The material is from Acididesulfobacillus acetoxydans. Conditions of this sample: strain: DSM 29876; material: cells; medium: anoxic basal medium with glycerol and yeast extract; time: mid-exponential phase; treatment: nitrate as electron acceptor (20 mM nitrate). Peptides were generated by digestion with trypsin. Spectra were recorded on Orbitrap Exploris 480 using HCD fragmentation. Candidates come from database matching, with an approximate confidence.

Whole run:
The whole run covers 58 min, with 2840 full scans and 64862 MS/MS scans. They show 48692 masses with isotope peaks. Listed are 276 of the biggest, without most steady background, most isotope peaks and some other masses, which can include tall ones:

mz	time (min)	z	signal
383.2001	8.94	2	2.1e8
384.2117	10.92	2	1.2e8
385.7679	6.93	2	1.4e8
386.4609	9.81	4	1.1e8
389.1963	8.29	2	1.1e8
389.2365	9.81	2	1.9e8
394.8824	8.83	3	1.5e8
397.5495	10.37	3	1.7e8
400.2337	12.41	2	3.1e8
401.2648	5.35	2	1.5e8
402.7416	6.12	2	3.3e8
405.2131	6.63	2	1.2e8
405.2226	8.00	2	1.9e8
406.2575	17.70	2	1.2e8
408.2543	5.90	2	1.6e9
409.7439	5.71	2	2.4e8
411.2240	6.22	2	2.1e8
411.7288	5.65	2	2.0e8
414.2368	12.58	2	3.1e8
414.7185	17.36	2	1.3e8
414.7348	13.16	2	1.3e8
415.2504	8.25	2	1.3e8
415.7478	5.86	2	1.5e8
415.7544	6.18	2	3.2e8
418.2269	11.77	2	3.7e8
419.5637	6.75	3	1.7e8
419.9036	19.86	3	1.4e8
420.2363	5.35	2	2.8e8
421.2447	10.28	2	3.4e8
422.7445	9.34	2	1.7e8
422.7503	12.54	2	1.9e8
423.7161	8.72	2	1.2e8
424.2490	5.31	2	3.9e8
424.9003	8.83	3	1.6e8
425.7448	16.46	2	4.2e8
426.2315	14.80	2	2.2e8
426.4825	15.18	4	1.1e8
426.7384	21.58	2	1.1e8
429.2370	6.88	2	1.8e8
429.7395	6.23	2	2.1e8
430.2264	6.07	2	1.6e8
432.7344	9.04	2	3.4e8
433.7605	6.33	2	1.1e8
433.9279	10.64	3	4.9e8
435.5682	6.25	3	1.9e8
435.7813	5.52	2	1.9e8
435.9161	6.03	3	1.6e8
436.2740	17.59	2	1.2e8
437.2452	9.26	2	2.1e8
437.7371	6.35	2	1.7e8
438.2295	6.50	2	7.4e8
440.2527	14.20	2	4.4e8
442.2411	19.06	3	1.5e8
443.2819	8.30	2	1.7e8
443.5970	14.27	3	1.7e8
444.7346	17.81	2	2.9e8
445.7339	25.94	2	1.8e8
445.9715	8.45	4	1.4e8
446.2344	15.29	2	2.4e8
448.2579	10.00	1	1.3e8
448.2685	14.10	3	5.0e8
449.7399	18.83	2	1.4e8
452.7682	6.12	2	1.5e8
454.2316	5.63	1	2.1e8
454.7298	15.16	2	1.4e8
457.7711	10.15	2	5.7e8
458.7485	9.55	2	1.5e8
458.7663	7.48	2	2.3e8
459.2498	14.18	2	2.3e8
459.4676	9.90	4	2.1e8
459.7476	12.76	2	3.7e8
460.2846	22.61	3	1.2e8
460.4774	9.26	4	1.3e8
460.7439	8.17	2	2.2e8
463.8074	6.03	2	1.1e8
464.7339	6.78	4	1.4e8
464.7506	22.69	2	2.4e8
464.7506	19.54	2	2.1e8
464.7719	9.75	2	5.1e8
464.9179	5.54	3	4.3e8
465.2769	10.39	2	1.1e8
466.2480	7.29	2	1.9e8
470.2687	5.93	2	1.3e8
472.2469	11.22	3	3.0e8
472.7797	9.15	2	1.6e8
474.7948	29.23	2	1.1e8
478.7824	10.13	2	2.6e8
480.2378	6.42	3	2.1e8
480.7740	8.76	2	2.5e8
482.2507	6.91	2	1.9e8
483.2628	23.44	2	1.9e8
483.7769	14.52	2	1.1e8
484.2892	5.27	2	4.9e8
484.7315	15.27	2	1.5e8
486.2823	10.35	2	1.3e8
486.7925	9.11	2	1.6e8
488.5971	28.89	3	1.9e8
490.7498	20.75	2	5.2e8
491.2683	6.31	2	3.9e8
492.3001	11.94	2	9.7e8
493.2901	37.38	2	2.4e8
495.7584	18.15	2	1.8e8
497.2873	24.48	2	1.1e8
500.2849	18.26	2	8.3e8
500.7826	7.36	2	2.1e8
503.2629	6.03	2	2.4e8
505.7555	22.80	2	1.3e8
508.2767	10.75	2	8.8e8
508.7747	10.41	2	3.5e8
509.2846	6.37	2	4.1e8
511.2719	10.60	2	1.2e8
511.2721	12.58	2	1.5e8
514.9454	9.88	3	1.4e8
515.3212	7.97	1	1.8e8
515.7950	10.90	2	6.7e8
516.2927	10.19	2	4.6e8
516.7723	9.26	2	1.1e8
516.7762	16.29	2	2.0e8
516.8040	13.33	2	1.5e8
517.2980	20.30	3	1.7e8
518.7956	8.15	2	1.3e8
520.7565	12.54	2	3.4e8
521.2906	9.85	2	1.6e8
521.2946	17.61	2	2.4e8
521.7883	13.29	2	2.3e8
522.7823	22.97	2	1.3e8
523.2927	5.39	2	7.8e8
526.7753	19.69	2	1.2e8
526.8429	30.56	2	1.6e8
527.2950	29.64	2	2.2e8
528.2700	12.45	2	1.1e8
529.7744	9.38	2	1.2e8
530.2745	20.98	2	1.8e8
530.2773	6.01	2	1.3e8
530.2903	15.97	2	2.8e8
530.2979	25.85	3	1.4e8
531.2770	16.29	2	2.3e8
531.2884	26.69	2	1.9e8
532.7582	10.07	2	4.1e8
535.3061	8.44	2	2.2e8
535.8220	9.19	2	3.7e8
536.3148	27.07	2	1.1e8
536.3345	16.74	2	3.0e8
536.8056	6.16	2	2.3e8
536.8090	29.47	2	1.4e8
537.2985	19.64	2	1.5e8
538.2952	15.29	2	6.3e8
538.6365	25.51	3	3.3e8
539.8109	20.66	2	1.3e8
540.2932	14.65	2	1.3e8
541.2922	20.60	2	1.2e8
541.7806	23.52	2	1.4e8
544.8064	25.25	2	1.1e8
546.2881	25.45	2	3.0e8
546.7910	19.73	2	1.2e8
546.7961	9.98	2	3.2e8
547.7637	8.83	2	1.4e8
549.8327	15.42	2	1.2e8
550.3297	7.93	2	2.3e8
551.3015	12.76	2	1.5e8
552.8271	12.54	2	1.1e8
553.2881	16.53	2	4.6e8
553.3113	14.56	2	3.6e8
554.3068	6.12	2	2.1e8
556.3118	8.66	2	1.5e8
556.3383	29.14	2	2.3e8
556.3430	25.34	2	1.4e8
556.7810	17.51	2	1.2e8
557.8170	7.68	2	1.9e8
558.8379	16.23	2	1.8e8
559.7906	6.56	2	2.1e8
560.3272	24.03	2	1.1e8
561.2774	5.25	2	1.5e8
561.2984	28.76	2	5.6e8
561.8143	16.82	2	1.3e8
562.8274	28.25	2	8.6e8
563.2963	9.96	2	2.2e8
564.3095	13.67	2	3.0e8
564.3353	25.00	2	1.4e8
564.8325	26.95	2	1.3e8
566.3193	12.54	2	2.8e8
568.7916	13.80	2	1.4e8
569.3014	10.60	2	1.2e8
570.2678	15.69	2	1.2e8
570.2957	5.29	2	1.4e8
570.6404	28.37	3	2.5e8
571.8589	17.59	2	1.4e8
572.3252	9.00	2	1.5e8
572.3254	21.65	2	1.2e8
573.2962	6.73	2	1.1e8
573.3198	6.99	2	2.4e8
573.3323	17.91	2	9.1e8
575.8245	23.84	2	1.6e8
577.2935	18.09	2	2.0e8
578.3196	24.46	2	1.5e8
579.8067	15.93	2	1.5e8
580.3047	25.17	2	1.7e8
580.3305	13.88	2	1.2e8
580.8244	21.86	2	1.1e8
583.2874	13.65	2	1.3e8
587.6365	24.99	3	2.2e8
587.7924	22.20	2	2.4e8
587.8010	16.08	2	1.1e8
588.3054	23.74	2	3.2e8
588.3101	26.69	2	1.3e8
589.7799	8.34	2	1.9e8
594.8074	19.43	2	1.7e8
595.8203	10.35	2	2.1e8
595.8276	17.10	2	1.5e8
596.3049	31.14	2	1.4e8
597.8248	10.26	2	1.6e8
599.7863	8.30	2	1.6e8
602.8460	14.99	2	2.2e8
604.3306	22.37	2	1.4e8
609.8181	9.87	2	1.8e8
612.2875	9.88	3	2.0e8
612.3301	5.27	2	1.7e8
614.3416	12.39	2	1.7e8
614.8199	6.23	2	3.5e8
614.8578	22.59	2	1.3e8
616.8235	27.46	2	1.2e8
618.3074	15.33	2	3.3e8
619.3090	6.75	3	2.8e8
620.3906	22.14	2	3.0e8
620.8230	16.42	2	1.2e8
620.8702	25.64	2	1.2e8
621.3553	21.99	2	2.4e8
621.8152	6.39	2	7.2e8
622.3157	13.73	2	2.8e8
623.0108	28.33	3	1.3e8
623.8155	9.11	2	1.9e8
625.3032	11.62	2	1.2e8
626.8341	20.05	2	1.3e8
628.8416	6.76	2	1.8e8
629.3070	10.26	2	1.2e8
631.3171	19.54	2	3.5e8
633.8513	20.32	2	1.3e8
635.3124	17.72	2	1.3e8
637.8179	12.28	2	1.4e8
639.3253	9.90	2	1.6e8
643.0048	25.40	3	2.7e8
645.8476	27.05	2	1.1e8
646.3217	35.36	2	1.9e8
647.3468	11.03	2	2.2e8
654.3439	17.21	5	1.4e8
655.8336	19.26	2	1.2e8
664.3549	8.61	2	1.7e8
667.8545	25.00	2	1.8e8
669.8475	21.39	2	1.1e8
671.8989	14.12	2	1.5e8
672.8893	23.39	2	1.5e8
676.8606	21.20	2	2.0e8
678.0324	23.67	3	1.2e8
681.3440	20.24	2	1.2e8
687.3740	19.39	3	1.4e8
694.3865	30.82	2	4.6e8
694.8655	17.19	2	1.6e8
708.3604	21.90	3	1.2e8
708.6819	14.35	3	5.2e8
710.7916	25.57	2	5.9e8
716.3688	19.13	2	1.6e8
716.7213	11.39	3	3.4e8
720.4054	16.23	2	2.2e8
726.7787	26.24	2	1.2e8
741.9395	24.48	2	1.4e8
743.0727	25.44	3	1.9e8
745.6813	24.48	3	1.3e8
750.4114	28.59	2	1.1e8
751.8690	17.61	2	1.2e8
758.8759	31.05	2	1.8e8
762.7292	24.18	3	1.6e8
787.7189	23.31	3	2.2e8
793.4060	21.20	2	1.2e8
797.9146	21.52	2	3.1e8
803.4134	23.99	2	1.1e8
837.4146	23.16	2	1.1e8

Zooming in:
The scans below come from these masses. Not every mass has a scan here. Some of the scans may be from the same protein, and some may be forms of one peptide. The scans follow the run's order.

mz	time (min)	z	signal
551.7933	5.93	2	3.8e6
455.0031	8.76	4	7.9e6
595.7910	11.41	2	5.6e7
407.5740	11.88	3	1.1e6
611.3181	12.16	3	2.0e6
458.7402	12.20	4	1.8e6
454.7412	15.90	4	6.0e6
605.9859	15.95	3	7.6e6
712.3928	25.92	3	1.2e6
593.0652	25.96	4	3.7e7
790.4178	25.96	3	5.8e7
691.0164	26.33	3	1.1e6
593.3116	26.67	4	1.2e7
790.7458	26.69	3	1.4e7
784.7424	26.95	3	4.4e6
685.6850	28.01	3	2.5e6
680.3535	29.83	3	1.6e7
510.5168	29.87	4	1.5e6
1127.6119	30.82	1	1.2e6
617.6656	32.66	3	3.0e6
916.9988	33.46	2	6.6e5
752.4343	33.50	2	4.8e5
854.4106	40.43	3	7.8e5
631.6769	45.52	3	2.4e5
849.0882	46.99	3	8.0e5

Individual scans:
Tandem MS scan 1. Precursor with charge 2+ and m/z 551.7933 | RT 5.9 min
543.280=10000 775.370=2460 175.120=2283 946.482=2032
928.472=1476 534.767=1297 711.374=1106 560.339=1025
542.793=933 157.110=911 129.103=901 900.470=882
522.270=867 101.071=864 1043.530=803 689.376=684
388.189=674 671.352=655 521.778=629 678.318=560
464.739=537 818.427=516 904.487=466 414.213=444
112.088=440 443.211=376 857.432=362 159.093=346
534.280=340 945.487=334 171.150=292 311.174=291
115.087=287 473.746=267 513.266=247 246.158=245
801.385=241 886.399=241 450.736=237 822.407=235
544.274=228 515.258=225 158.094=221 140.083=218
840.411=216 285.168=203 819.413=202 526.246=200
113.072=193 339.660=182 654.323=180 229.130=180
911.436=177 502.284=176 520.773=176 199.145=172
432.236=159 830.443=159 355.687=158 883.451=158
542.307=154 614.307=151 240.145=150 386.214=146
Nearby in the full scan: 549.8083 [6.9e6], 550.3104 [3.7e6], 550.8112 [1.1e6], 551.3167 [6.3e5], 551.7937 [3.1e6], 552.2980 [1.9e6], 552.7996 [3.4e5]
Ions assigned: imm. Q (101.071), imm. R-NH3 (112.088), y(1)-H2O (157.110), y(1)-NH3 (158.094), imm. W (159.093), y(1) (175.120), y(2)-NH3 (229.130), y(2) (246.158), b(2) (285.168), a(3) (386.214), b(3) (414.213), y(3) (432.236), b(7) 2+ (464.739), y(7) 2+ (473.746), p-H2O 2+ (542.793), p-NH3 2+ (543.280), y(4) (560.339), b(5)-NH3 (654.323), b(5) (671.352), y(5) (689.376), y(6)-NH3 (801.385), y(6) (818.427), b(6)-NH3 (840.411), b(6) (857.432), a(7) (900.470), b(7)-NH3 (911.436), b(7) (928.472), y(7) (946.482)
Potential peptides:
* RQEEKWAR (confident, 99%)

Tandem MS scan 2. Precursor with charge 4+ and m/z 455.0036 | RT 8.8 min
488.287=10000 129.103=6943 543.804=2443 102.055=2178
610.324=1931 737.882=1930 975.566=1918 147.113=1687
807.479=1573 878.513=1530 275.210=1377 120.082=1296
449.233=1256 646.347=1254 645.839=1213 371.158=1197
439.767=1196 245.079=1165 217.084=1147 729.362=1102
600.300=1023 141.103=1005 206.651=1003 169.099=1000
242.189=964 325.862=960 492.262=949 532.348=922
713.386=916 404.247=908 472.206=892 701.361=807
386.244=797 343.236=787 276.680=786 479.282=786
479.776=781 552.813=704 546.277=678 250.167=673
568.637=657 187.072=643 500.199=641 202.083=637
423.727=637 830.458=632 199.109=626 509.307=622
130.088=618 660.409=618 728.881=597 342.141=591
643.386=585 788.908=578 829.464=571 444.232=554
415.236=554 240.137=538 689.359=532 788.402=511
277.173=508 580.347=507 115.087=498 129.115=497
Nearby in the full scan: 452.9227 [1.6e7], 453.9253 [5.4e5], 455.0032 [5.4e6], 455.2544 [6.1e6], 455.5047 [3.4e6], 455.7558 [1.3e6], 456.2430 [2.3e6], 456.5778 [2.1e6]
Ions assigned: imm. E (102.055), imm. F (120.082), y(1)-H2O (129.103), y(1)-NH3 (130.088), int(PA-CO) (141.103), y(1) (147.113), int(PA) (169.099), int(AD) (187.072), int(TP) (199.109), int(DE-CO) (217.084), b(2) (242.189), int(DE) (245.079), y(2) (275.210), y(8) 3+ (325.862), b(3) (343.236), int(PSAD) (371.158), y(3)-H2O (386.244), y(3) (404.247), y(7) 2+ (439.767), y(8)-H2O 2+ (479.282), y(8)-NH3 2+ (479.776), y(8) 2+ (488.287), y(13) 3+ (492.262), int(PSADE) (500.199), b(5)-H2O (509.307), y(4) (532.348), y(9)-H2O 2+ (543.804), y(9) 2+ (552.813), y(15) 3+ (568.637), b(6)-H2O (580.347), y(10) 2+ (610.324), y(5)-NH3 (643.386), y(11) 2+ (645.839), y(11) 2+ 13C (646.347), y(5) (660.409), y(12) 2+ (689.359), int(PAFQKE) (701.361), b(7) (713.386), y(13)-H2O 2+ (728.881), y(13)-NH3 2+ (729.362), y(13) 2+ (737.882), y(14) 2+ (788.402), y(14) 2+ 13C (788.908), y(6) (807.479), y(7) (878.513), y(8) (975.566)
Potential peptides:
* IKTPSADEPAFQKEKK (confident, 99%)

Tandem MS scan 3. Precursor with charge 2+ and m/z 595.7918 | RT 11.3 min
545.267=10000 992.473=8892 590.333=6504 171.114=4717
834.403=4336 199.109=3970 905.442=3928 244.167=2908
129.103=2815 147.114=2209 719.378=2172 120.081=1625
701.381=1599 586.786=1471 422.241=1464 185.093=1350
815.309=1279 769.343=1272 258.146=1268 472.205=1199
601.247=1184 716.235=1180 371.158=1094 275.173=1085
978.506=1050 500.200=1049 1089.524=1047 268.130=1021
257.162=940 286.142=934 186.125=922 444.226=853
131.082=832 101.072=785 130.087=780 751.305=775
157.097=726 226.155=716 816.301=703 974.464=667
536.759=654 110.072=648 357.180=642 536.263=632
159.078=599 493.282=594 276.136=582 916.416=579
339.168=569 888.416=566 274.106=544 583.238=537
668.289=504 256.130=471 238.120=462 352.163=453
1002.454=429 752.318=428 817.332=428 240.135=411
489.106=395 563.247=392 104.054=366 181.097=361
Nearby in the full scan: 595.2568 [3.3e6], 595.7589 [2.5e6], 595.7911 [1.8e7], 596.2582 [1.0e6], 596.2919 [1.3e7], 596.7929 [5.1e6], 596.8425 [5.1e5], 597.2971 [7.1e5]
Ions assigned: imm. Q (101.072), imm. F (120.081), y(1)-H2O (129.103), y(1)-NH3 (130.087), int(SA-CO) (131.082), y(1) (147.114), int(PS-CO) (157.097), int(SA) (159.078), a(2) (171.114), b(2)-H2O (181.097), int(PS) (185.093), b(2) (199.109), int(PSA-H2O) (238.120), int(PSA) (256.130), y(2)-H2O (257.162), a(3) (258.146), b(3)-H2O (268.130), int(SAD) (274.106), y(2) (275.173), int(FQ) (276.136), b(3) (286.142), b(4)-H2O (339.168), b(4) (357.180), int(PSAD) (371.158), y(3) (422.241), int(PAFQ) (444.226), b(5) (472.205), y(4) (493.282), int(PSADE) (500.200), y(10)-H2O 2+ (536.263), y(10)-NH3 2+ (536.759), y(10) 2+ (545.267), b(6)-H2O (583.238), p-H2O 2+ (586.786), y(5) (590.333), b(6) (601.247), y(6) (719.378), b(8) (769.343), y(7) (834.403), y(8)-NH3 (888.416), y(8) (905.442), b(9) (916.416), y(9)-H2O (974.464), y(9) (992.473), y(10) (1089.524)
Potential peptides:
* TPSADEPAFQK (confident, 99%)

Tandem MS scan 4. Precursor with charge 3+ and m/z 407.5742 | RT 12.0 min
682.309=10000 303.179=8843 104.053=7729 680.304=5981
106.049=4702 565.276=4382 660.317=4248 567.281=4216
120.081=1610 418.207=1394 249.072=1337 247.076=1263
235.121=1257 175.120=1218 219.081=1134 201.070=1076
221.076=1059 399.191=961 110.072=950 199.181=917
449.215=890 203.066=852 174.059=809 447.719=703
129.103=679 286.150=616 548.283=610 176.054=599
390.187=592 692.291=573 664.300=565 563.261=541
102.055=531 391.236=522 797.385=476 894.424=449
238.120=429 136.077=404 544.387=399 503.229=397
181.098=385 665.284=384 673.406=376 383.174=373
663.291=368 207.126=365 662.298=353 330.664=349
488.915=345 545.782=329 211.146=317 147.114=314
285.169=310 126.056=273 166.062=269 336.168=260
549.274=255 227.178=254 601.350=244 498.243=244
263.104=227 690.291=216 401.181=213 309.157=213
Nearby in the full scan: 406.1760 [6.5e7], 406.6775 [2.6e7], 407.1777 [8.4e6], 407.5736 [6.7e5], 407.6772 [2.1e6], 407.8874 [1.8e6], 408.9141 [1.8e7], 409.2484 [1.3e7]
Ions assigned: imm. E (102.055), y(1)-H2O (129.103), imm. Y (136.077), y(1) (147.114), b(3) (449.215), y(5) (544.387), b(4) (548.283)
Potential peptides:
* RYEVEGLVKK (fairly confident, 90%)

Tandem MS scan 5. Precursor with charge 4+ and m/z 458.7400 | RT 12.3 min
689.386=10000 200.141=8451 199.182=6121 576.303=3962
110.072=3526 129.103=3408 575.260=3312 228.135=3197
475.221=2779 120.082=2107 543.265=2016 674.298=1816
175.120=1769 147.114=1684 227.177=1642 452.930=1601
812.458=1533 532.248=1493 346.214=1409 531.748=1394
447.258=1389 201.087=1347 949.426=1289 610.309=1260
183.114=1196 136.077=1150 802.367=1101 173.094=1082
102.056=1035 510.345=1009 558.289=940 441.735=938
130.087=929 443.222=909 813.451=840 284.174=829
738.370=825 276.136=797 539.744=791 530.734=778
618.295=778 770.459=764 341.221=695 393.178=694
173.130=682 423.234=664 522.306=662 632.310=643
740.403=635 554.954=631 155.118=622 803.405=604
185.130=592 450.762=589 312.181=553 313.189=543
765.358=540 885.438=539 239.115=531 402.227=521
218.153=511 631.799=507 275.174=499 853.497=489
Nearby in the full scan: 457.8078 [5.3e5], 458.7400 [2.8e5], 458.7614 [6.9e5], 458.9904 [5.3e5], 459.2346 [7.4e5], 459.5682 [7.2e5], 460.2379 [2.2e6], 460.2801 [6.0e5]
Ions assigned: imm. E (102.056), imm. H (110.072), y(1)-H2O (129.103), y(1)-NH3 (130.087), imm. Y (136.077), y(1) (147.114), a(2) (199.182), b(2) (227.177), y(2) (284.174), b(3) (341.221), y(4) (510.345), b(9) 2+ (531.748), b(9) 2+ 13C (532.248), y(6) (770.459), b(7)-NH3 (802.367)
Potential peptides:
* ILNM(ox)HGHENPYLLHK (fairly confident, 90%)
Probable co-eluting peptide: NLLETAQK (2+), giving b(2) (228.135), y(2) (275.174), y(3) (346.214), y(4) (447.258), y(5) (576.303), y(6) (689.386)

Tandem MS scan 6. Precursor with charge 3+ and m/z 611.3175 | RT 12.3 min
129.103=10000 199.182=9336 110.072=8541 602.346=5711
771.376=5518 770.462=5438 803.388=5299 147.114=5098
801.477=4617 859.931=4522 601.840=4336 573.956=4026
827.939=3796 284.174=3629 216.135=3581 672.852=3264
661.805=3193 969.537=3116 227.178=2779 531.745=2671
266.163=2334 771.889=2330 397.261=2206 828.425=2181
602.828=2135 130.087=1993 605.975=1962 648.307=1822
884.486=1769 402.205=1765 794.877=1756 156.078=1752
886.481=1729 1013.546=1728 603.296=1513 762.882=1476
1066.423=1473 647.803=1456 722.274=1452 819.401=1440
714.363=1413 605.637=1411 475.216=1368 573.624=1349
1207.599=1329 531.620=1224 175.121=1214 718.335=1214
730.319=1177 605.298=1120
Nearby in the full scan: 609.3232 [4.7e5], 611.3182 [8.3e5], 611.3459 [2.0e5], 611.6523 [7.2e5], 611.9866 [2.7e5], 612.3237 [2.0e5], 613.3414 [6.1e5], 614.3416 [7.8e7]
The same neutral mass as scan 5, in a different charge state and at about the same time. Shared peaks include that scan's b(2), b(9) 2+, y(1), y(2) and y(6).
Ions assigned: imm. H (110.072), y(1)-H2O (129.103), y(1)-NH3 (130.087), y(1) (147.114), a(2) (199.182), b(2) (227.178), y(2)-H2O (266.163), y(2) (284.174), y(3) (397.261), b(9) 2+ (531.745), y(14) 3+ (573.624), p-NH3 3+ (605.637), p-NH3 3+ 13C (605.975), b(11) 2+ (661.805), y(11) 2+ (672.852), b(12) 2+ (718.335), y(6) (770.462), y(13)-NH3 2+ (794.877), y(13) 2+ (803.388), b(7) (819.401), y(14) 2+ (859.931), y(8) (1013.546)
Potential peptides:
* ILNM(ox)HGHENPYLLHK (confident, 99%)

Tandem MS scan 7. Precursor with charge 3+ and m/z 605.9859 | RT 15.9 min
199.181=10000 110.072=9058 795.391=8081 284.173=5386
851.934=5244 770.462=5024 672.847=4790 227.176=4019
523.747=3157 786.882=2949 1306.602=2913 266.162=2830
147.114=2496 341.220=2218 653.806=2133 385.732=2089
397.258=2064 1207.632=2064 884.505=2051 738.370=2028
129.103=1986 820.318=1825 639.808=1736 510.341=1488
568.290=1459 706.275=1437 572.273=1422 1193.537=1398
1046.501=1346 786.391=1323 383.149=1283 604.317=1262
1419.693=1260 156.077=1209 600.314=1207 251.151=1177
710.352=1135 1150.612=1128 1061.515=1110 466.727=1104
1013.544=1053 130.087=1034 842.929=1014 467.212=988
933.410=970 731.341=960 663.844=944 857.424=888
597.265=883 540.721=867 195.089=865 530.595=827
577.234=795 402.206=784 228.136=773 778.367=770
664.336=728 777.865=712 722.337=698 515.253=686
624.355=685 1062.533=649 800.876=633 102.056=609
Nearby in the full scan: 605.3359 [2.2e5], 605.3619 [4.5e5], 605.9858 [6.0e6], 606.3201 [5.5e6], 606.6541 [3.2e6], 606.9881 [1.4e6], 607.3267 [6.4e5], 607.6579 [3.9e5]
Relative to scan 6, this peptide measures about 15.99 Da lighter. Recurring here: scan 6's b(2), y(1), y(2), y(3), y(6), y(8) and y(11) 2+. Shifted by that mass, divided by the ion's charge: that scan's b(9) 2+ to 523.747, b(11) 2+ to 653.806, b(12) 2+ to 710.352, y(13) 2+ to 795.391, y(14) 2+ to 851.934.
Ions assigned: imm. E (102.056), imm. H (110.072), y(1)-H2O (129.103), y(1)-NH3 (130.087), y(1) (147.114), int(HG) (195.089), a(2) (199.181), b(2) (227.176), int(LN) (228.136), int(LH) (251.151), y(2)-H2O (266.162), y(2) (284.173), b(3) (341.220), int(NMH) (383.149), y(6) 2+ (385.732), y(3) (397.258), b(7) 2+ (402.206), b(8) 2+ (466.727), y(4) (510.341), b(9) 2+ (523.747), y(13) 3+ (530.595), y(14) 3+ (568.290), b(10) 2+ (572.273), p-NH3 3+ (600.314), y(10) 2+ (604.317), int(PYLLH) (624.355), b(11) 2+ (653.806), y(11)-H2O 2+ (663.844), y(11)-NH3 2+ (664.336), y(11) 2+ (672.847), b(12) 2+ (710.352), y(12) 2+ (738.370), y(6) (770.462), y(13)-H2O 2+ (786.391), y(13)-NH3 2+ (786.882), y(13) 2+ (795.391), y(14)-H2O 2+ (842.929), y(14) 2+ (851.934), y(7) (884.505), y(8) (1013.544), b(9) (1046.501), y(9) (1150.612), y(10) (1207.632), b(11) (1306.602), b(12) (1419.693)
Potential peptides:
* ILNMHGHENPYLLHK (confident, 99%)

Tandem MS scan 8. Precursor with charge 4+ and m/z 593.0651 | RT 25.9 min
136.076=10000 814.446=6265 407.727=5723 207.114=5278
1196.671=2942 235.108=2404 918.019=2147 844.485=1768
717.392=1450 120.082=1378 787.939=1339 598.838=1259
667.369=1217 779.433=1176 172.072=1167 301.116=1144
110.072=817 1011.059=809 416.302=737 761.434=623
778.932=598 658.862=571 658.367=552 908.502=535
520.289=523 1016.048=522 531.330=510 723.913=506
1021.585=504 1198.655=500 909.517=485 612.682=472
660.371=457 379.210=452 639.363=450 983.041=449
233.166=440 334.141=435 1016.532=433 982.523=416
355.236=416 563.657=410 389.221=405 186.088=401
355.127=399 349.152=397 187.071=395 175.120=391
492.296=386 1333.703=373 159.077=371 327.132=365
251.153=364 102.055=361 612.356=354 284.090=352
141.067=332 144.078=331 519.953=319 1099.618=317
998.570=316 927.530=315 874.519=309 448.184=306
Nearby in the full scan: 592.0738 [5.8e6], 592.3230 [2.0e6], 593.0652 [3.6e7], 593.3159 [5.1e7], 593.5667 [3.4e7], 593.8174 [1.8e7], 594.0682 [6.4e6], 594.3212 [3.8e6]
Ions assigned: imm. E (102.055), imm. H (110.072), imm. F (120.082), imm. Y (136.076), int(NG-CO) (144.078), int(GE-CO) (159.077), int(NG) (172.072), y(1) (175.120), int(AN) (186.088), int(GE) (187.071), a(2) (207.114), b(2) (235.108), int(IH) (251.153), int(NGE) (301.116), int(GEF) (334.141), b(3) (349.152), int(IQI) (355.236), int(QIH) (379.210), int(FIQ) (389.221), y(7) 2+ (407.727), y(3) (416.302), int(NGEF) (448.184), int(IQIH) (492.296), y(4) (531.330), y(11) 2+ (598.838), y(16) 3+ (612.356), y(12)-H2O 2+ (658.367), y(12)-NH3 2+ (658.862), y(5) (660.371), y(12) 2+ (667.369), y(6) (717.392), y(13) 2+ (723.913), y(14)-H2O 2+ (778.932), y(14)-NH3 2+ (779.433), y(14) 2+ (787.939), y(7) (814.446), y(15) 2+ (844.485), y(8)-H2O (909.517), y(16) 2+ (918.019), y(8) (927.530), y(9) (998.570), y(18) 2+ (1011.059), y(10) (1099.618), y(11) (1196.671)
Potential peptides:
* YANGEFIQIHPTAIPGEDKLR (confident, 99%)

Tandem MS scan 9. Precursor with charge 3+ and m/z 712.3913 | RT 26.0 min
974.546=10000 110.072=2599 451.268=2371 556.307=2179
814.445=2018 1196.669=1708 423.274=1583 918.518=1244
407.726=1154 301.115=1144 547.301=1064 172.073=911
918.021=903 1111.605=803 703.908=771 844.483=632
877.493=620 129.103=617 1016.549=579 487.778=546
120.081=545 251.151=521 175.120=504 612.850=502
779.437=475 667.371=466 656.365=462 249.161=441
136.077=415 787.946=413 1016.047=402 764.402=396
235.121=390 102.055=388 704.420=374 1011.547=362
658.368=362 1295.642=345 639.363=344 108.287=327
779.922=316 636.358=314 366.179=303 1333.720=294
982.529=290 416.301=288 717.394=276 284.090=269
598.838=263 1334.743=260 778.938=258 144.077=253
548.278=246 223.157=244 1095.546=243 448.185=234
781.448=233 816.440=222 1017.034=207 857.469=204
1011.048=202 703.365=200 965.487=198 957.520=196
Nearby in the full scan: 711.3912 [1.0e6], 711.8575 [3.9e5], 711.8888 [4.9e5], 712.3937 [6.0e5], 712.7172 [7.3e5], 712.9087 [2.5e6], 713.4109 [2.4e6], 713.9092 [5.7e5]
Relative to scan 8, the neutral mass is about 234.08 Da lighter. Recurring here: scan 8's y(7) 2+, y(11), y(11) 2+, y(12) 2+, y(14) 2+, y(15) 2+, y(16) 2+ and y(18) 2+.
Ions assigned: imm. E (102.055), imm. H (110.072), imm. F (120.081), a(2) (144.077), b(2) (172.073), y(1) (175.120), b(3)-NH3 (284.090), b(3) (301.115), y(7) 2+ (407.726), y(3) (416.301), b(4) (448.185), y(11) 2+ (598.838), y(12)-H2O 2+ (658.368), y(12) 2+ (667.371), y(6) (717.394), y(14)-H2O 2+ (778.938), y(14)-H2O 2+ 13C (779.437), y(14) 2+ (787.946), y(7) (814.445), y(15) 2+ (844.483), y(16) 2+ (918.021), y(16) 2+ 13C (918.518), y(17) 2+ (982.529), y(18) 2+ (1011.048), y(18) 2+ 13C (1011.547), y(11) (1196.669), y(12) (1333.720)
Potential peptides:
* NGEFIQIHPTAIPGEDKLR (fairly confident, 90%)

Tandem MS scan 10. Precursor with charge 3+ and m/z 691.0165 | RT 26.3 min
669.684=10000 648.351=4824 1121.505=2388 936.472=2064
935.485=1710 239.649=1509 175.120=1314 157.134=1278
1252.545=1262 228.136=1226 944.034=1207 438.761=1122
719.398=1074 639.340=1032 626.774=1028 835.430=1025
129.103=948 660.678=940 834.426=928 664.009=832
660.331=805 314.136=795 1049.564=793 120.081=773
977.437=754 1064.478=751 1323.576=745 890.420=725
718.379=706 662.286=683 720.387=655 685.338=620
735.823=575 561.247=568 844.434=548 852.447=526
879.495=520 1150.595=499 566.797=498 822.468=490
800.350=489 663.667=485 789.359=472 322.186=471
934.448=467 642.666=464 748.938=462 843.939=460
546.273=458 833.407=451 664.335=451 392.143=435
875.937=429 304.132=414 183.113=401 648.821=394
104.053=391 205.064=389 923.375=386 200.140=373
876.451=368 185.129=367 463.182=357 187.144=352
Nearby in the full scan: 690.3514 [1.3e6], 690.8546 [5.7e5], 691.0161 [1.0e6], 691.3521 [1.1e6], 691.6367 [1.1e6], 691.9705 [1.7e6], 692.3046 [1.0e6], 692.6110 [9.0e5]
Ions assigned: imm. M (104.053), imm. F (120.081), y(1) (175.120), b(2) (205.064), y(3) 2+ (239.649), b(3) (304.132), y(7) 2+ (438.761), b(11) 2+ (626.774), p-CH4SO 3+ (669.684), p-NH3 3+ (685.338), y(14)-NH3 2+ (875.937), b(11) (1252.545)
Potential peptides:
* M(ox)GVM(ox)FNRTPEGLLDFRR (fairly confident, 90%)

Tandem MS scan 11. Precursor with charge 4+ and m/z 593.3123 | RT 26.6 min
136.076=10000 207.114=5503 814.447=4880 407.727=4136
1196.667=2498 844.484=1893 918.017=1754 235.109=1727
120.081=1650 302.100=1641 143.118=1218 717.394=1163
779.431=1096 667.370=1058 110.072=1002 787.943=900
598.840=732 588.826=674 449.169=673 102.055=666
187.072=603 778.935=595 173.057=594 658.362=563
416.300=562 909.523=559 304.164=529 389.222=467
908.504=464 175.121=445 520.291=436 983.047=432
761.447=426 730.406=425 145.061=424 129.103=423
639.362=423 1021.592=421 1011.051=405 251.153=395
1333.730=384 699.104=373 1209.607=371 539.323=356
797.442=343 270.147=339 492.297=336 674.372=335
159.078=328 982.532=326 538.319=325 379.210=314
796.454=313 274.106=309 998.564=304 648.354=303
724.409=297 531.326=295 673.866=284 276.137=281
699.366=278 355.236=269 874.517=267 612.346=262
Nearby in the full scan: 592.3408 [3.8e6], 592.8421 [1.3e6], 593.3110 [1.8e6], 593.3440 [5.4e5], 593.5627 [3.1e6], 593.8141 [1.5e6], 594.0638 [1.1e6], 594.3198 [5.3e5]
Relative to scan 8, the neutral mass is about 0.99 Da heavier. Shared peaks include that scan's y(11), y(11) 2+, y(12) 2+, y(14) 2+, y(15) 2+, y(16) 2+, y(16) 3+ and y(18) 2+.
Ions assigned: imm. E (102.055), imm. H (110.072), imm. F (120.081), imm. Y (136.076), int(N(deam)G-CO) (145.061), int(AN(deam)-CO) (159.078), int(N(deam)G) (173.057), y(1) (175.121), int(AN(deam)) (187.072), a(2) (207.114), b(2) (235.109), int(IH) (251.153), int(PTA) (270.147), int(N(deam)GE) (302.100), int(IQI) (355.236), int(QIH) (379.210), int(FIQ) (389.222), y(7) 2+ (407.727), y(3) (416.300), int(N(deam)GEF) (449.169), int(IQIH) (492.297), y(4) (531.326), y(11) 2+ (598.840), y(16) 3+ (612.346), y(12)-H2O 2+ (658.362), y(12) 2+ (667.370), y(18) 3+ (674.372), y(6) (717.394), y(14)-H2O 2+ (778.935), y(14)-NH3 2+ (779.431), y(14) 2+ (787.943), y(7) (814.447), y(15) 2+ (844.484), y(8)-H2O (909.523), y(16) 2+ (918.017), y(17) 2+ (982.532), y(9) (998.564), y(18) 2+ (1011.051), y(11) (1196.667), y(12) (1333.730)
Potential peptides:
* YAN(deam)GEFIQIHPTAIPGEDKLR (fairly confident, 90%)
* YANGEFIQIHPTAIPGEDKLR picked at isotope +1 (doubtful, 5%)
Deamidation and a 13C precursor both add about 1 Da.

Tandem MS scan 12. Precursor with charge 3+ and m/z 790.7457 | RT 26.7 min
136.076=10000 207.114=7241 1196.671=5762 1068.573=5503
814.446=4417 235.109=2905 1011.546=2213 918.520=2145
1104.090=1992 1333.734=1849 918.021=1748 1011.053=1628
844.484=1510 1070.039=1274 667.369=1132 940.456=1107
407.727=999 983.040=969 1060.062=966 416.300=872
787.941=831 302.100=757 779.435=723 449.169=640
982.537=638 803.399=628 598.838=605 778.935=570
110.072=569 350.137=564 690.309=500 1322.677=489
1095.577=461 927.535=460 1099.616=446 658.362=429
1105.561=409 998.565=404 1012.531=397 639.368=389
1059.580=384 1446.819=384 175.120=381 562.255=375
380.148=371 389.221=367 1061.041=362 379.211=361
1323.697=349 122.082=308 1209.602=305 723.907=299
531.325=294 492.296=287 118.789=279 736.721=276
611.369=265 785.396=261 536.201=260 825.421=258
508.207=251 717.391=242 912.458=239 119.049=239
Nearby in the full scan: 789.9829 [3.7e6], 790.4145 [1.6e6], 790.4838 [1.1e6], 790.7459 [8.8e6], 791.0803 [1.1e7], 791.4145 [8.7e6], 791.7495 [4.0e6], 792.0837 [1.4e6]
The same neutral mass as scan 11, at another charge and at about the same time. The peaks in common include scan 11's y(11) 2+, y(12), y(12) 2+, y(14) 2+, y(15) 2+, y(16) 2+, y(17) 2+ and y(18) 2+.
Ions assigned: imm. H (110.072), imm. Y (136.076), y(1) (175.120), a(2) (207.114), b(2) (235.109), int(N(deam)GE) (302.100), b(3) (350.137), int(QIH) (379.211), int(FIQ) (389.221), y(7) 2+ (407.727), y(3) (416.300), int(N(deam)GEF) (449.169), int(IQIH) (492.296), a(5) (508.207), y(4) (531.325), b(5) (536.201), y(11) 2+ (598.838), y(12)-H2O 2+ (658.362), y(12) 2+ (667.369), y(6) (717.391), y(13) 2+ (723.907), y(14)-H2O 2+ (778.935), y(14)-NH3 2+ (779.435), y(14) 2+ (787.941), y(7) (814.446), y(15) 2+ (844.484), y(16) 2+ (918.021), y(16) 2+ 13C (918.520), y(8) (927.535), y(17) 2+ (982.537), y(17) 2+ 13C (983.040), y(9) (998.565), y(18) 2+ (1011.053), y(18) 2+ 13C (1011.546), y(19)-NH3 2+ (1060.062), y(19) 2+ (1068.573), y(20)-NH3 2+ (1095.577), y(10) (1099.616), y(20) 2+ (1104.090), y(11) (1196.671), y(12) (1333.734), y(13) (1446.819)
Potential peptides:
* YAN(deam)GEFIQIHPTAIPGEDKLR (confident, 99%)

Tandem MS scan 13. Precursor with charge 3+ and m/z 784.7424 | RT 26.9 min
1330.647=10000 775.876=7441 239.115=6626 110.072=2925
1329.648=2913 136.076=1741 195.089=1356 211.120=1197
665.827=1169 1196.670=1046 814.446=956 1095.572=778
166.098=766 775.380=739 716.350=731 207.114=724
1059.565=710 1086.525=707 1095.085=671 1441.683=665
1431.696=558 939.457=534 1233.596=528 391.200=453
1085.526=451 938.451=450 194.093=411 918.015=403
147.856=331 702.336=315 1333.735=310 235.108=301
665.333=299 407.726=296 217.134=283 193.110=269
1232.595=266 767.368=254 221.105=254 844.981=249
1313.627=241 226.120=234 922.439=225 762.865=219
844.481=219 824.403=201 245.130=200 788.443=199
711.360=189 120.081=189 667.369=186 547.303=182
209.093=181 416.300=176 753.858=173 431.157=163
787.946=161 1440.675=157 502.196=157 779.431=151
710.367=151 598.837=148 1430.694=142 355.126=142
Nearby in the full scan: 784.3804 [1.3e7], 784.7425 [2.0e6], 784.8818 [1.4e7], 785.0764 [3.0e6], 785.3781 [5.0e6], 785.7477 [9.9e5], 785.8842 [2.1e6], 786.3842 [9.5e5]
Ions assigned: imm. H (110.072), imm. F (120.081), imm. Y (136.076), a(2) (207.114), b(2) (235.108), int(AN(-nh3)GE) (355.126), y(7) 2+ (407.726), y(3) (416.300), int(N(-nh3)GEF) (431.157), y(11) 2+ (598.837), y(12) 2+ (667.369), y(14)-NH3 2+ (779.431), y(14) 2+ (787.946), y(14) 2+ 13C (788.443), y(7) (814.446), y(15) 2+ (844.481), y(15) 2+ 13C (844.981), y(16) 2+ (918.015), y(19) 2+ (1059.565), y(20) 2+ (1095.085), y(11) (1196.670), y(12) (1333.735)
Potential peptides:
* YAN(-nh3)GEFIQIHPTAIPGEDKLR (tentative, 40%)

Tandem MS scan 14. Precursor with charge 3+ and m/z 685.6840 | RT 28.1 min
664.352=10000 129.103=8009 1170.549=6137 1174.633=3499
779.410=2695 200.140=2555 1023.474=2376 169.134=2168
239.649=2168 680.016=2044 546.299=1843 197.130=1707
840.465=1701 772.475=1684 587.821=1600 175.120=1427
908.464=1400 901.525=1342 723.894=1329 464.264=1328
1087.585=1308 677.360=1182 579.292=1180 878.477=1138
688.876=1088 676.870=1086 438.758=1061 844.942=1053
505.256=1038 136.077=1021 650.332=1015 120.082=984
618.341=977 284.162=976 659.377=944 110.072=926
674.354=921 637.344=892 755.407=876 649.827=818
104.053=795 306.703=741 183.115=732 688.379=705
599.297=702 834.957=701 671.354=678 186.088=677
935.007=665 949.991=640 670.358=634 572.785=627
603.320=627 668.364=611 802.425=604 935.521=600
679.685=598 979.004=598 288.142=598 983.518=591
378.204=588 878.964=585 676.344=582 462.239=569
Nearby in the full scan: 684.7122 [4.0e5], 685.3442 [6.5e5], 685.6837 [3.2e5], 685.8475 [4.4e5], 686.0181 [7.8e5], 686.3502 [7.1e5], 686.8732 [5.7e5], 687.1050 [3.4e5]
Relative to scan 10, this peptide measures about 16.00 Da lighter. The peaks in common include that scan's y(1), y(3) 2+ and y(7) 2+. Moved by the same mass: scan 10's b(3) to 288.142.
Ions assigned: imm. M (104.053), imm. F (120.082), y(1) (175.120), y(3) 2+ (239.649), b(3) (288.142), y(7) 2+ (438.758), p-CH4SO 3+ (664.352), p-H2O 3+ (679.685), p-NH3 3+ (680.016), y(5)-H2O (688.379), y(13)-NH3 2+ (802.425)
Potential peptides:
* MGVM(ox)FNRTPEGLLDFRR (leaning, 75%)
* M(ox)GVMFNRTPEGLLDFRR (doubtful, 15%)
The doubt is over which residue is modified.
Probable co-eluting peptide: AKFDETVDAAFR (2+), giving b(2) (200.140), y(4) (464.264), y(5) (579.292), y(7) (779.410), y(9) (1023.474), y(10) (1170.549)

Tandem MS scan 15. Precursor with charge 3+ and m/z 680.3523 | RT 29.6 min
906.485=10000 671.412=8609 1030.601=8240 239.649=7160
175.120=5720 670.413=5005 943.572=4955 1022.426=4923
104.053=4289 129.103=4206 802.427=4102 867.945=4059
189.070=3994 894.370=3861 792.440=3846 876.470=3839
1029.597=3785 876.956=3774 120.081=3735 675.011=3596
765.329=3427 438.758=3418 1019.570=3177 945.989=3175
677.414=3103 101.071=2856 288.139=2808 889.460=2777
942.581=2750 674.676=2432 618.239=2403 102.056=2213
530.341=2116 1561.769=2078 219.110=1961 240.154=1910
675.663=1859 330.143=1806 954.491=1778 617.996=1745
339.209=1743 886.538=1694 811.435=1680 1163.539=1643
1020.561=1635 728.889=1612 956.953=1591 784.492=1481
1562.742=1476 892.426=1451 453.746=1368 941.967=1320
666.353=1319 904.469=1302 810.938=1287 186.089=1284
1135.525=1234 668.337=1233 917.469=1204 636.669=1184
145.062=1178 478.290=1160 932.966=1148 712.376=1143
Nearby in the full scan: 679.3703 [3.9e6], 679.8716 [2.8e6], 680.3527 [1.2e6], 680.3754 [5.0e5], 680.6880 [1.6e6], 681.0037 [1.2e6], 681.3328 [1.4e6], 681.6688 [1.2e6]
Relative to scan 10, this peptide measures about 31.99 Da lighter. Shared peaks include that scan's y(1), y(3) 2+ and y(7) 2+.
Ions assigned: imm. E (102.056), imm. M (104.053), imm. F (120.081), y(1) (175.120), b(2) (189.070), y(3) 2+ (239.649), b(3) (288.139), y(7) 2+ (438.758), y(3) (478.290), y(16) 3+ (636.669), p-NH3 3+ (674.676), p-NH3 3+ 13C (675.011), y(12)-NH3 2+ (728.889), y(13)-NH3 2+ (802.427), y(13) 2+ (810.938), y(13) 2+ 13C (811.435), y(14)-NH3 2+ (867.945), b(16) 2+ (932.966), y(16)-NH3 2+ (945.989), b(10) (1163.539), b(14) (1561.769)
Potential peptides:
* MGVMFNRTPEGLLDFRR (fairly confident, 90%)
Probable co-eluting peptide: KENMDFEQINDFLNKR (3+), giving y(4) (530.341), y(5) (677.414), b(6) (765.329), y(6) (792.440), b(7) (894.370), y(7) (906.485), y(8) (1019.570), b(8) (1022.426)

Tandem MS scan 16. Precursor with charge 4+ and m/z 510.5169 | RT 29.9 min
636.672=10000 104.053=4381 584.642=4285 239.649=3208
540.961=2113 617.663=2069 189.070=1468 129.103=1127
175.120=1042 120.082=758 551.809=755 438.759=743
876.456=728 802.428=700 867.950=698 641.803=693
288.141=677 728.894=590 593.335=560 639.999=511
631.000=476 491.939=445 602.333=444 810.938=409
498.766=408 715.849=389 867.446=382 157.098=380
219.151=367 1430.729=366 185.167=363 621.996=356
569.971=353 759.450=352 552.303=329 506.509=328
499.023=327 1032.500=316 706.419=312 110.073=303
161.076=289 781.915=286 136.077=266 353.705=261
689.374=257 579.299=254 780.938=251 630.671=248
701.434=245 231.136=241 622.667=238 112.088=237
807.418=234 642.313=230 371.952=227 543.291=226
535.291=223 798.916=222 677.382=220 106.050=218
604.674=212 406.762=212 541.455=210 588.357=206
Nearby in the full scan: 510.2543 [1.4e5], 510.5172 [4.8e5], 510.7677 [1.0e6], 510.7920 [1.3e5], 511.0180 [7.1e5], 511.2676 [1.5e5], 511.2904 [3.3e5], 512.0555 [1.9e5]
The same neutral mass as scan 15, at another charge and at about the same time. Recurring here: scan 15's b(2), b(3), y(1), y(3) 2+, y(7) 2+, y(13) 2+ and y(16) 3+.
Ions assigned: imm. M (104.053), imm. R-NH3 (112.088), imm. F (120.082), int(GV-CO) (129.103), int(GV) (157.098), a(2) (161.076), y(1) (175.120), b(2) (189.070), y(3)-NH3 2+ (231.136), y(3) 2+ (239.649), b(3) (288.141), y(5) 2+ (353.705), y(7) 2+ (438.759), y(12) 3+ (491.939), y(13) 3+ (540.961), y(9)-NH3 2+ (543.291), y(9) 2+ (551.809), y(14) 3+ (584.642), y(10) 2+ (602.333), y(15) 3+ (617.663), y(16) 3+ (636.672), y(5)-NH3 (689.374), y(12)-NH3 2+ (728.894), y(13)-NH3 2+ (802.428), y(13) 2+ (810.938), y(14)-H2O 2+ (867.446), y(14)-NH3 2+ (867.950), y(14) 2+ (876.456)
Potential peptides:
* MGVMFNRTPEGLLDFRR (confident, 99%)

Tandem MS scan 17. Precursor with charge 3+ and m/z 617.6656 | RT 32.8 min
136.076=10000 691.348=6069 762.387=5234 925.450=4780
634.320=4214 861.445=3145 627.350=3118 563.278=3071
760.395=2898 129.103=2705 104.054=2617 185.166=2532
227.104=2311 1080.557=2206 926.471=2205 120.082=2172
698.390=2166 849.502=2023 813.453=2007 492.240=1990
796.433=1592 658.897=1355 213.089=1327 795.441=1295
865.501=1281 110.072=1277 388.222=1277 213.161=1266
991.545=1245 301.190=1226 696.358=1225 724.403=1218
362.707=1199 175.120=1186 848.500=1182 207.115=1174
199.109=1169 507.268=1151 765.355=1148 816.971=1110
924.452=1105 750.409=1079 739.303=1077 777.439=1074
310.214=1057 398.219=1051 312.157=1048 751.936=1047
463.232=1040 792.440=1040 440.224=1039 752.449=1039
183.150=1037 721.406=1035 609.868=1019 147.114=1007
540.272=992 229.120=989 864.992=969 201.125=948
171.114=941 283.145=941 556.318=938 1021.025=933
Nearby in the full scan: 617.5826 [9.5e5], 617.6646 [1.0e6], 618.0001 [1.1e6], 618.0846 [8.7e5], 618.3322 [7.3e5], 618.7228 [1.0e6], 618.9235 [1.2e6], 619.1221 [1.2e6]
Ions assigned: imm. M (104.054), y(1)-H2O (129.103), imm. Y (136.076), y(1) (147.114), b(2) (171.114), y(3) (301.190), y(4) (388.222), y(9) 2+ (463.232), b(6) (556.318), y(7)-CH4SO (627.350), y(6) (634.320), y(7) (691.348), y(8)-CH4SO (698.390), b(8)-H2O (724.403), y(8) (762.387), b(9)-H2O (795.441), b(9)-NH3 (796.433), b(9) (813.453), y(9) (925.450)
Potential peptides:
* LGANSLVSAIYAGM(ox)VSGPK (confident, 99%)

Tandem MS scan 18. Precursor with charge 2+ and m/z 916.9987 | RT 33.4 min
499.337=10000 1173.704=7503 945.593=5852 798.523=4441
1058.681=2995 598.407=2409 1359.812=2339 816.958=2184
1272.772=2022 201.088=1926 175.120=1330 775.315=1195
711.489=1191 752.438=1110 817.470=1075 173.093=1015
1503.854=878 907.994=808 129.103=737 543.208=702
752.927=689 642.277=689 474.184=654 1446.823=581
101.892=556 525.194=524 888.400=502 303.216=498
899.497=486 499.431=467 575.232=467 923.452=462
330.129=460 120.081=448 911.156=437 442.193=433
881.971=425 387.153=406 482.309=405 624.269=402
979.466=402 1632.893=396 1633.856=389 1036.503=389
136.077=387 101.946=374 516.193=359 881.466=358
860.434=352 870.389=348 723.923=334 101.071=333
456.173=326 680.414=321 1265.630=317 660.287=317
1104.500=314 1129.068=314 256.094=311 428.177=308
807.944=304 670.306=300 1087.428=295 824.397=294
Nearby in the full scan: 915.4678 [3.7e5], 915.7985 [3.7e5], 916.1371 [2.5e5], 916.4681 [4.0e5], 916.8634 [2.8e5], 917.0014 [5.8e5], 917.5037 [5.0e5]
Ions assigned: imm. F (120.081), a(2) (173.093), y(1) (175.120), b(2) (201.088), y(2) (303.216), b(3) (330.129), b(4) (387.153), b(5)-H2O (456.173), b(5) (474.184), y(4)-NH3 (482.309), y(4) (499.337), b(6)-H2O (543.208), y(5) (598.407), b(7)-H2O (642.277), b(7) (660.287), y(12) 2+ (680.414), y(6) (711.489), y(13) 2+ (723.923), y(14) 2+ (752.438), b(8) (775.315), y(7) (798.523), y(15)-H2O 2+ (807.944), y(15) 2+ (816.958), b(9)-H2O (870.389), y(16) 2+ (881.466), y(16) 2+ 13C (881.971), b(9) (888.400), p-H2O 2+ (907.994), y(8) (945.593), y(9) (1058.681), b(11)-H2O (1104.500), y(10) (1173.704), y(11) (1272.772), y(12) (1359.812), y(13) (1446.823), y(14) (1503.854), y(15) (1632.893)
Potential peptides:
* AEEGSSVDLFSLVPVKR (confident, 99%)

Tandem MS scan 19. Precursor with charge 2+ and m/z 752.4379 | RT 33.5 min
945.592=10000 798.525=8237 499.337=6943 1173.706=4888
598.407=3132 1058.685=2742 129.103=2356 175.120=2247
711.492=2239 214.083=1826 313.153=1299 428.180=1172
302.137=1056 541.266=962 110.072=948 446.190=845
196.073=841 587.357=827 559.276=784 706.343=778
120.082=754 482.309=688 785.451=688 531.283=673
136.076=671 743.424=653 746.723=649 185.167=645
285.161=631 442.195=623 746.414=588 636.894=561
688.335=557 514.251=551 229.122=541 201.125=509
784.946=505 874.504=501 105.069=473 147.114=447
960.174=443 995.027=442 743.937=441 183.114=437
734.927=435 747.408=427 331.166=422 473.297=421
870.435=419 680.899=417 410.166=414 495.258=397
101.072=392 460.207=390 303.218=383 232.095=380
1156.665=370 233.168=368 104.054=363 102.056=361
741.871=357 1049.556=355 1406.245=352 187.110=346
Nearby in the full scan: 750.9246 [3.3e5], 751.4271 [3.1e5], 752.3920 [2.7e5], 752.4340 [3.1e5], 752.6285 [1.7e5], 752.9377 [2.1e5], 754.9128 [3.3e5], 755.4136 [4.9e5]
Relative to scan 18, the neutral mass is about 329.12 Da lighter. Recurring here: that scan's y(2), y(4), y(5), y(6), y(7), y(8), y(9) and y(10). Shifted by that mass: scan 18's b(7) to 331.166 (b(4) here), b(8) to 446.190 (b(5) here), b(9) to 559.276 (b(6) here).
Ions assigned: imm. F (120.082), y(1) (175.120), int(SL-H2O) (183.114), int(SV) (187.110), int(SL) (201.125), b(3)-H2O (214.083), int(DL) (229.122), b(3) (232.095), int(SVD) (302.137), y(2) (303.218), b(4)-H2O (313.153), b(4) (331.166), b(5)-H2O (428.180), b(5) (446.190), y(8) 2+ (473.297), y(4)-NH3 (482.309), y(4) (499.337), a(6) (531.283), b(6)-H2O (541.266), b(6) (559.276), y(10) 2+ (587.357), y(5) (598.407), y(11) 2+ (636.894), b(7)-H2O (688.335), b(7) (706.343), y(6) (711.492), p-H2O 2+ (743.424), y(7) (798.525), y(8) (945.592), y(9) (1058.685), y(10) (1173.706)
Potential peptides:
* GSSVDLFSLVPVKR (confident, 99%)

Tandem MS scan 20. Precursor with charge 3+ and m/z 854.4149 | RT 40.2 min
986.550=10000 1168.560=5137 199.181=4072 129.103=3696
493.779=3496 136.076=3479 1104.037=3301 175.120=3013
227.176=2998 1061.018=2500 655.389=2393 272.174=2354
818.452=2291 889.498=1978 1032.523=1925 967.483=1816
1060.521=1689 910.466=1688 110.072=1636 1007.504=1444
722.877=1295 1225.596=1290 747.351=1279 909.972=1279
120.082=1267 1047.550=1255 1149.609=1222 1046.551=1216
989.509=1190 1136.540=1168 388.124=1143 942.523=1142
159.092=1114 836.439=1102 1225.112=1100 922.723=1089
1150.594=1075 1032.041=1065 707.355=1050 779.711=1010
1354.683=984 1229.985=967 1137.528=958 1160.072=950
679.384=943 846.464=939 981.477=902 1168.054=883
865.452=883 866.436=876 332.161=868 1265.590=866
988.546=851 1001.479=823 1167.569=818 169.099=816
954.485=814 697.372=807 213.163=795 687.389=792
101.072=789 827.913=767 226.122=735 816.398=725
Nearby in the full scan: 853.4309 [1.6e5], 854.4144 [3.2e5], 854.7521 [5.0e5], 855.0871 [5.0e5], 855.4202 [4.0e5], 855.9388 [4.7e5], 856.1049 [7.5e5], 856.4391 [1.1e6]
Ions assigned: imm. F (120.082), imm. Y (136.076), imm. W (159.092), y(1) (175.120), y(2) (272.174), int(YPA) (332.161), y(9) 2+ (493.779), y(6) (655.389), int(PWYFL) (707.355), b(6) (747.351), y(7) (818.452), y(8) (889.498), y(9) (986.550), b(8)-H2O (989.509), b(8) (1007.504), b(9) (1136.540), y(10) (1149.609), b(10) (1265.590)
Potential peptides:
* DGKPWYFLEEM(ox)YPAYGNLVPR (confident, 99%)

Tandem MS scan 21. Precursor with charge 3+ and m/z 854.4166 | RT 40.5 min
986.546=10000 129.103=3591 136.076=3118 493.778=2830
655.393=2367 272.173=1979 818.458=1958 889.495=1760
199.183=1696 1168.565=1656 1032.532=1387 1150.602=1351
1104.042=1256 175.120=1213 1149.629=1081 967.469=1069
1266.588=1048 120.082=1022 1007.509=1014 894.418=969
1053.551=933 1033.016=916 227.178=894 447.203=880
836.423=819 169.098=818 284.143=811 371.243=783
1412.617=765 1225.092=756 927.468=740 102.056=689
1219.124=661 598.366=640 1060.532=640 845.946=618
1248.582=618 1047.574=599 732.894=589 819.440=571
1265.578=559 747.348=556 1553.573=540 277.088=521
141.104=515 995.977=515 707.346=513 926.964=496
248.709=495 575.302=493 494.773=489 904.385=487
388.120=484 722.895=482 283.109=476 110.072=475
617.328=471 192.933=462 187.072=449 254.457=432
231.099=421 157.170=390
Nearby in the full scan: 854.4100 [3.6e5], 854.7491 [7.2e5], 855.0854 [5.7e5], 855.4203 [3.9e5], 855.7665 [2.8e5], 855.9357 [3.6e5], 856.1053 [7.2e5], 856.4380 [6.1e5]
Same precursor as scan 20 and at about the same time. Recurring here: scan 20's b(10), y(1), y(2), y(6), y(7), y(8), y(9) and y(9) 2+.
Ions assigned: imm. E (102.056), imm. F (120.082), imm. Y (136.076), int(PA-CO) (141.104), int(PA) (169.098), y(1) (175.120), y(2) (272.173), int(EM(ox)) (277.088), int(PW) (284.143), y(3) (371.243), int(PWY) (447.203), y(9) 2+ (493.778), y(10) 2+ (575.302), y(5) (598.366), y(6) (655.393), b(6) (747.348), y(7) (818.458), y(8) (889.495), b(7) (894.418), y(9) (986.546), b(8) (1007.509), b(10)-NH3 (1248.582), b(10) (1265.578), b(11) (1412.617)
Potential peptides:
* DGKPWYFLEEM(ox)YPAYGNLVPR (confident, 99%)

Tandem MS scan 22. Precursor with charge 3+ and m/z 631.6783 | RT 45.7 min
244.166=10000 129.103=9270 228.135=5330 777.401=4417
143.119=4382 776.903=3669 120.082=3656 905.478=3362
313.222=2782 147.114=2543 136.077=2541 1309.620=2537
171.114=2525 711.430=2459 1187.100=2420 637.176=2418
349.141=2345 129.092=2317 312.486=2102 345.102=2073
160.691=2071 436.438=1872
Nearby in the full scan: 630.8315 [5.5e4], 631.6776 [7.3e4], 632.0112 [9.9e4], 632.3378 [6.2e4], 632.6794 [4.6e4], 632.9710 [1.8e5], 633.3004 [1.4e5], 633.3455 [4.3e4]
Ions assigned: imm. F (120.082), y(1)-H2O (129.103), imm. Y (136.077), a(2) (143.119), y(1) (147.114), b(2) (171.114), b(3) (228.135), y(2) (244.166), y(13) 2+ (776.903), y(13) 2+ 13C (777.401), y(8) (905.478)
Potential peptides:
* LGGILEIYEKFVGDDPK (fairly confident, 90%)

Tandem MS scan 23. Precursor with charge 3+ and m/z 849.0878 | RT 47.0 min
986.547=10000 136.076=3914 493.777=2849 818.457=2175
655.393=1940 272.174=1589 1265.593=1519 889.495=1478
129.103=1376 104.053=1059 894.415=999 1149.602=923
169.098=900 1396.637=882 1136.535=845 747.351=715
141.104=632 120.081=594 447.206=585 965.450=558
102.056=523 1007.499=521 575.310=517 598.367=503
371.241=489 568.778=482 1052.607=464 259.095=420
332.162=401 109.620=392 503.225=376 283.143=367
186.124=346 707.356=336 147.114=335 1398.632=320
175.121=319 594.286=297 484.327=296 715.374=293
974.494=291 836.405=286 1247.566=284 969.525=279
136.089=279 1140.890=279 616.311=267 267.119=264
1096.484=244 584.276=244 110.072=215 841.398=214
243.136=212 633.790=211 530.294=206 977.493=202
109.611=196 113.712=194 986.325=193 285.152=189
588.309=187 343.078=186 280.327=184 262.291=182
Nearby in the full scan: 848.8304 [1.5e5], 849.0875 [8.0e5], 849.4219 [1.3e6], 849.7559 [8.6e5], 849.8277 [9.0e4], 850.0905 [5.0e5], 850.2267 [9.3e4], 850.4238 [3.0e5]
Relative to scan 20, this peptide measures about 15.98 Da lighter. Shared peaks include that scan's y(1), y(2), y(6), y(7), y(8), y(9), y(9) 2+ and y(10).
Ions assigned: imm. E (102.056), imm. M (104.053), imm. F (120.081), imm. Y (136.076), int(PA-CO) (141.104), int(PA) (169.098), y(1) (175.121), y(3) 2+ (186.124), int(LE) (243.136), int(EE) (259.095), y(2) (272.174), b(3)-H2O (283.143), int(YPA) (332.162), y(3) (371.241), int(PWY) (447.206), y(4) (484.327), y(9) 2+ (493.777), int(PAYGN) (503.225), b(9) 2+ (568.778), y(10) 2+ (575.310), y(5) (598.367), int(PAYGNL) (616.311), y(6) (655.393), int(PWYFL) (707.356), b(6) (747.351), y(7) (818.457), int(PWYFLE) (836.405), y(8) (889.495), b(7) (894.415), y(9)-NH3 (969.525), y(9) (986.547), b(8) (1007.499), b(9) (1136.535), y(10) (1149.602), b(10) (1265.593), b(11) (1396.637)
Potential peptides:
* DGKPWYFLEEMYPAYGNLVPR (confident, 99%)

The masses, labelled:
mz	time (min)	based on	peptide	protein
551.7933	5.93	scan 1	RQEEKWAR	succinate dehydrogenase (A0A8S0X5Q6)
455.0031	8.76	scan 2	IKTPSADEPAFQKEKK	succinate dehydrogenase (A0A8S0X5Q6)
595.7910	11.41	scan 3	TPSADEPAFQK	succinate dehydrogenase (A0A8S0X5Q6)
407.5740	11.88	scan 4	RYEVEGLVKK	succinate dehydrogenase (A0A8S0X5Q6)
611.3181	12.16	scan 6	ILNM(ox)HGHENPYLLHK	succinate dehydrogenase (A0A8S0X5Q6)
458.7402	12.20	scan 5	ILNM(ox)HGHENPYLLHK	succinate dehydrogenase (A0A8S0X5Q6)
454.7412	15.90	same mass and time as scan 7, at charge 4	ILNMHGHENPYLLHK	succinate dehydrogenase (A0A8S0X5Q6)
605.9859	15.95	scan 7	ILNMHGHENPYLLHK	succinate dehydrogenase (A0A8S0X5Q6)
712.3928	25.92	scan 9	NGEFIQIHPTAIPGEDKLR	succinate dehydrogenase (A0A8S0X5Q6)
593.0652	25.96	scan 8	YANGEFIQIHPTAIPGEDKLR	succinate dehydrogenase (A0A8S0X5Q6)
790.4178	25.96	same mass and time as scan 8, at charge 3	YANGEFIQIHPTAIPGEDKLR	succinate dehydrogenase (A0A8S0X5Q6)
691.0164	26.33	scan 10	M(ox)GVM(ox)FNRTPEGLLDFRR	succinate dehydrogenase (A0A8S0X5Q6)
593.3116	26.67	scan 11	YAN(deam)GEFIQIHPTAIPGEDKLR	succinate dehydrogenase (A0A8S0X5Q6)
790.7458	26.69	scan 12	YAN(deam)GEFIQIHPTAIPGEDKLR	succinate dehydrogenase (A0A8S0X5Q6)
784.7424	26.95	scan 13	YAN(-nh3)GEFIQIHPTAIPGEDKLR (only a guess)	succinate dehydrogenase (A0A8S0X5Q6), if the peptide is right
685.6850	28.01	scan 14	MGVM(ox)FNRTPEGLLDFRR (site uncertain)	succinate dehydrogenase (A0A8S0X5Q6)
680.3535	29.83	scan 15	MGVMFNRTPEGLLDFRR	succinate dehydrogenase (A0A8S0X5Q6)
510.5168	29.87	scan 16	MGVMFNRTPEGLLDFRR	succinate dehydrogenase (A0A8S0X5Q6)
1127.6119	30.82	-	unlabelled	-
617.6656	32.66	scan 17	LGANSLVSAIYAGM(ox)VSGPK	succinate dehydrogenase (A0A8S0X5Q6)
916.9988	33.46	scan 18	AEEGSSVDLFSLVPVKR	succinate dehydrogenase (A0A8S0X5Q6)
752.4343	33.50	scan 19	GSSVDLFSLVPVKR	succinate dehydrogenase (A0A8S0X5Q6)
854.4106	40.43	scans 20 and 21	DGKPWYFLEEM(ox)YPAYGNLVPR	succinate dehydrogenase (A0A8S0X5Q6)
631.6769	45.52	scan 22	LGGILEIYEKFVGDDPK	succinate dehydrogenase (A0A8S0X5Q6)
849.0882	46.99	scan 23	DGKPWYFLEEMYPAYGNLVPR	succinate dehydrogenase (A0A8S0X5Q6)

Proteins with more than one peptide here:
- Scans 1, 2, 3, 4, 5, 6, 7, 8, 9, 10, 11, 12, 14, 15, 16, 17, 18, 19, 20, 21, 22 and 23: 13 peptides of succinate dehydrogenase (DEACI_2530, A0A8S0X5Q6). These scans cover residues 21-37, 97-113, 143-152, 224-244, 262-282, 322-338, 384-402 and 412-450 of its 577 residues. Scan 13 may belong here too.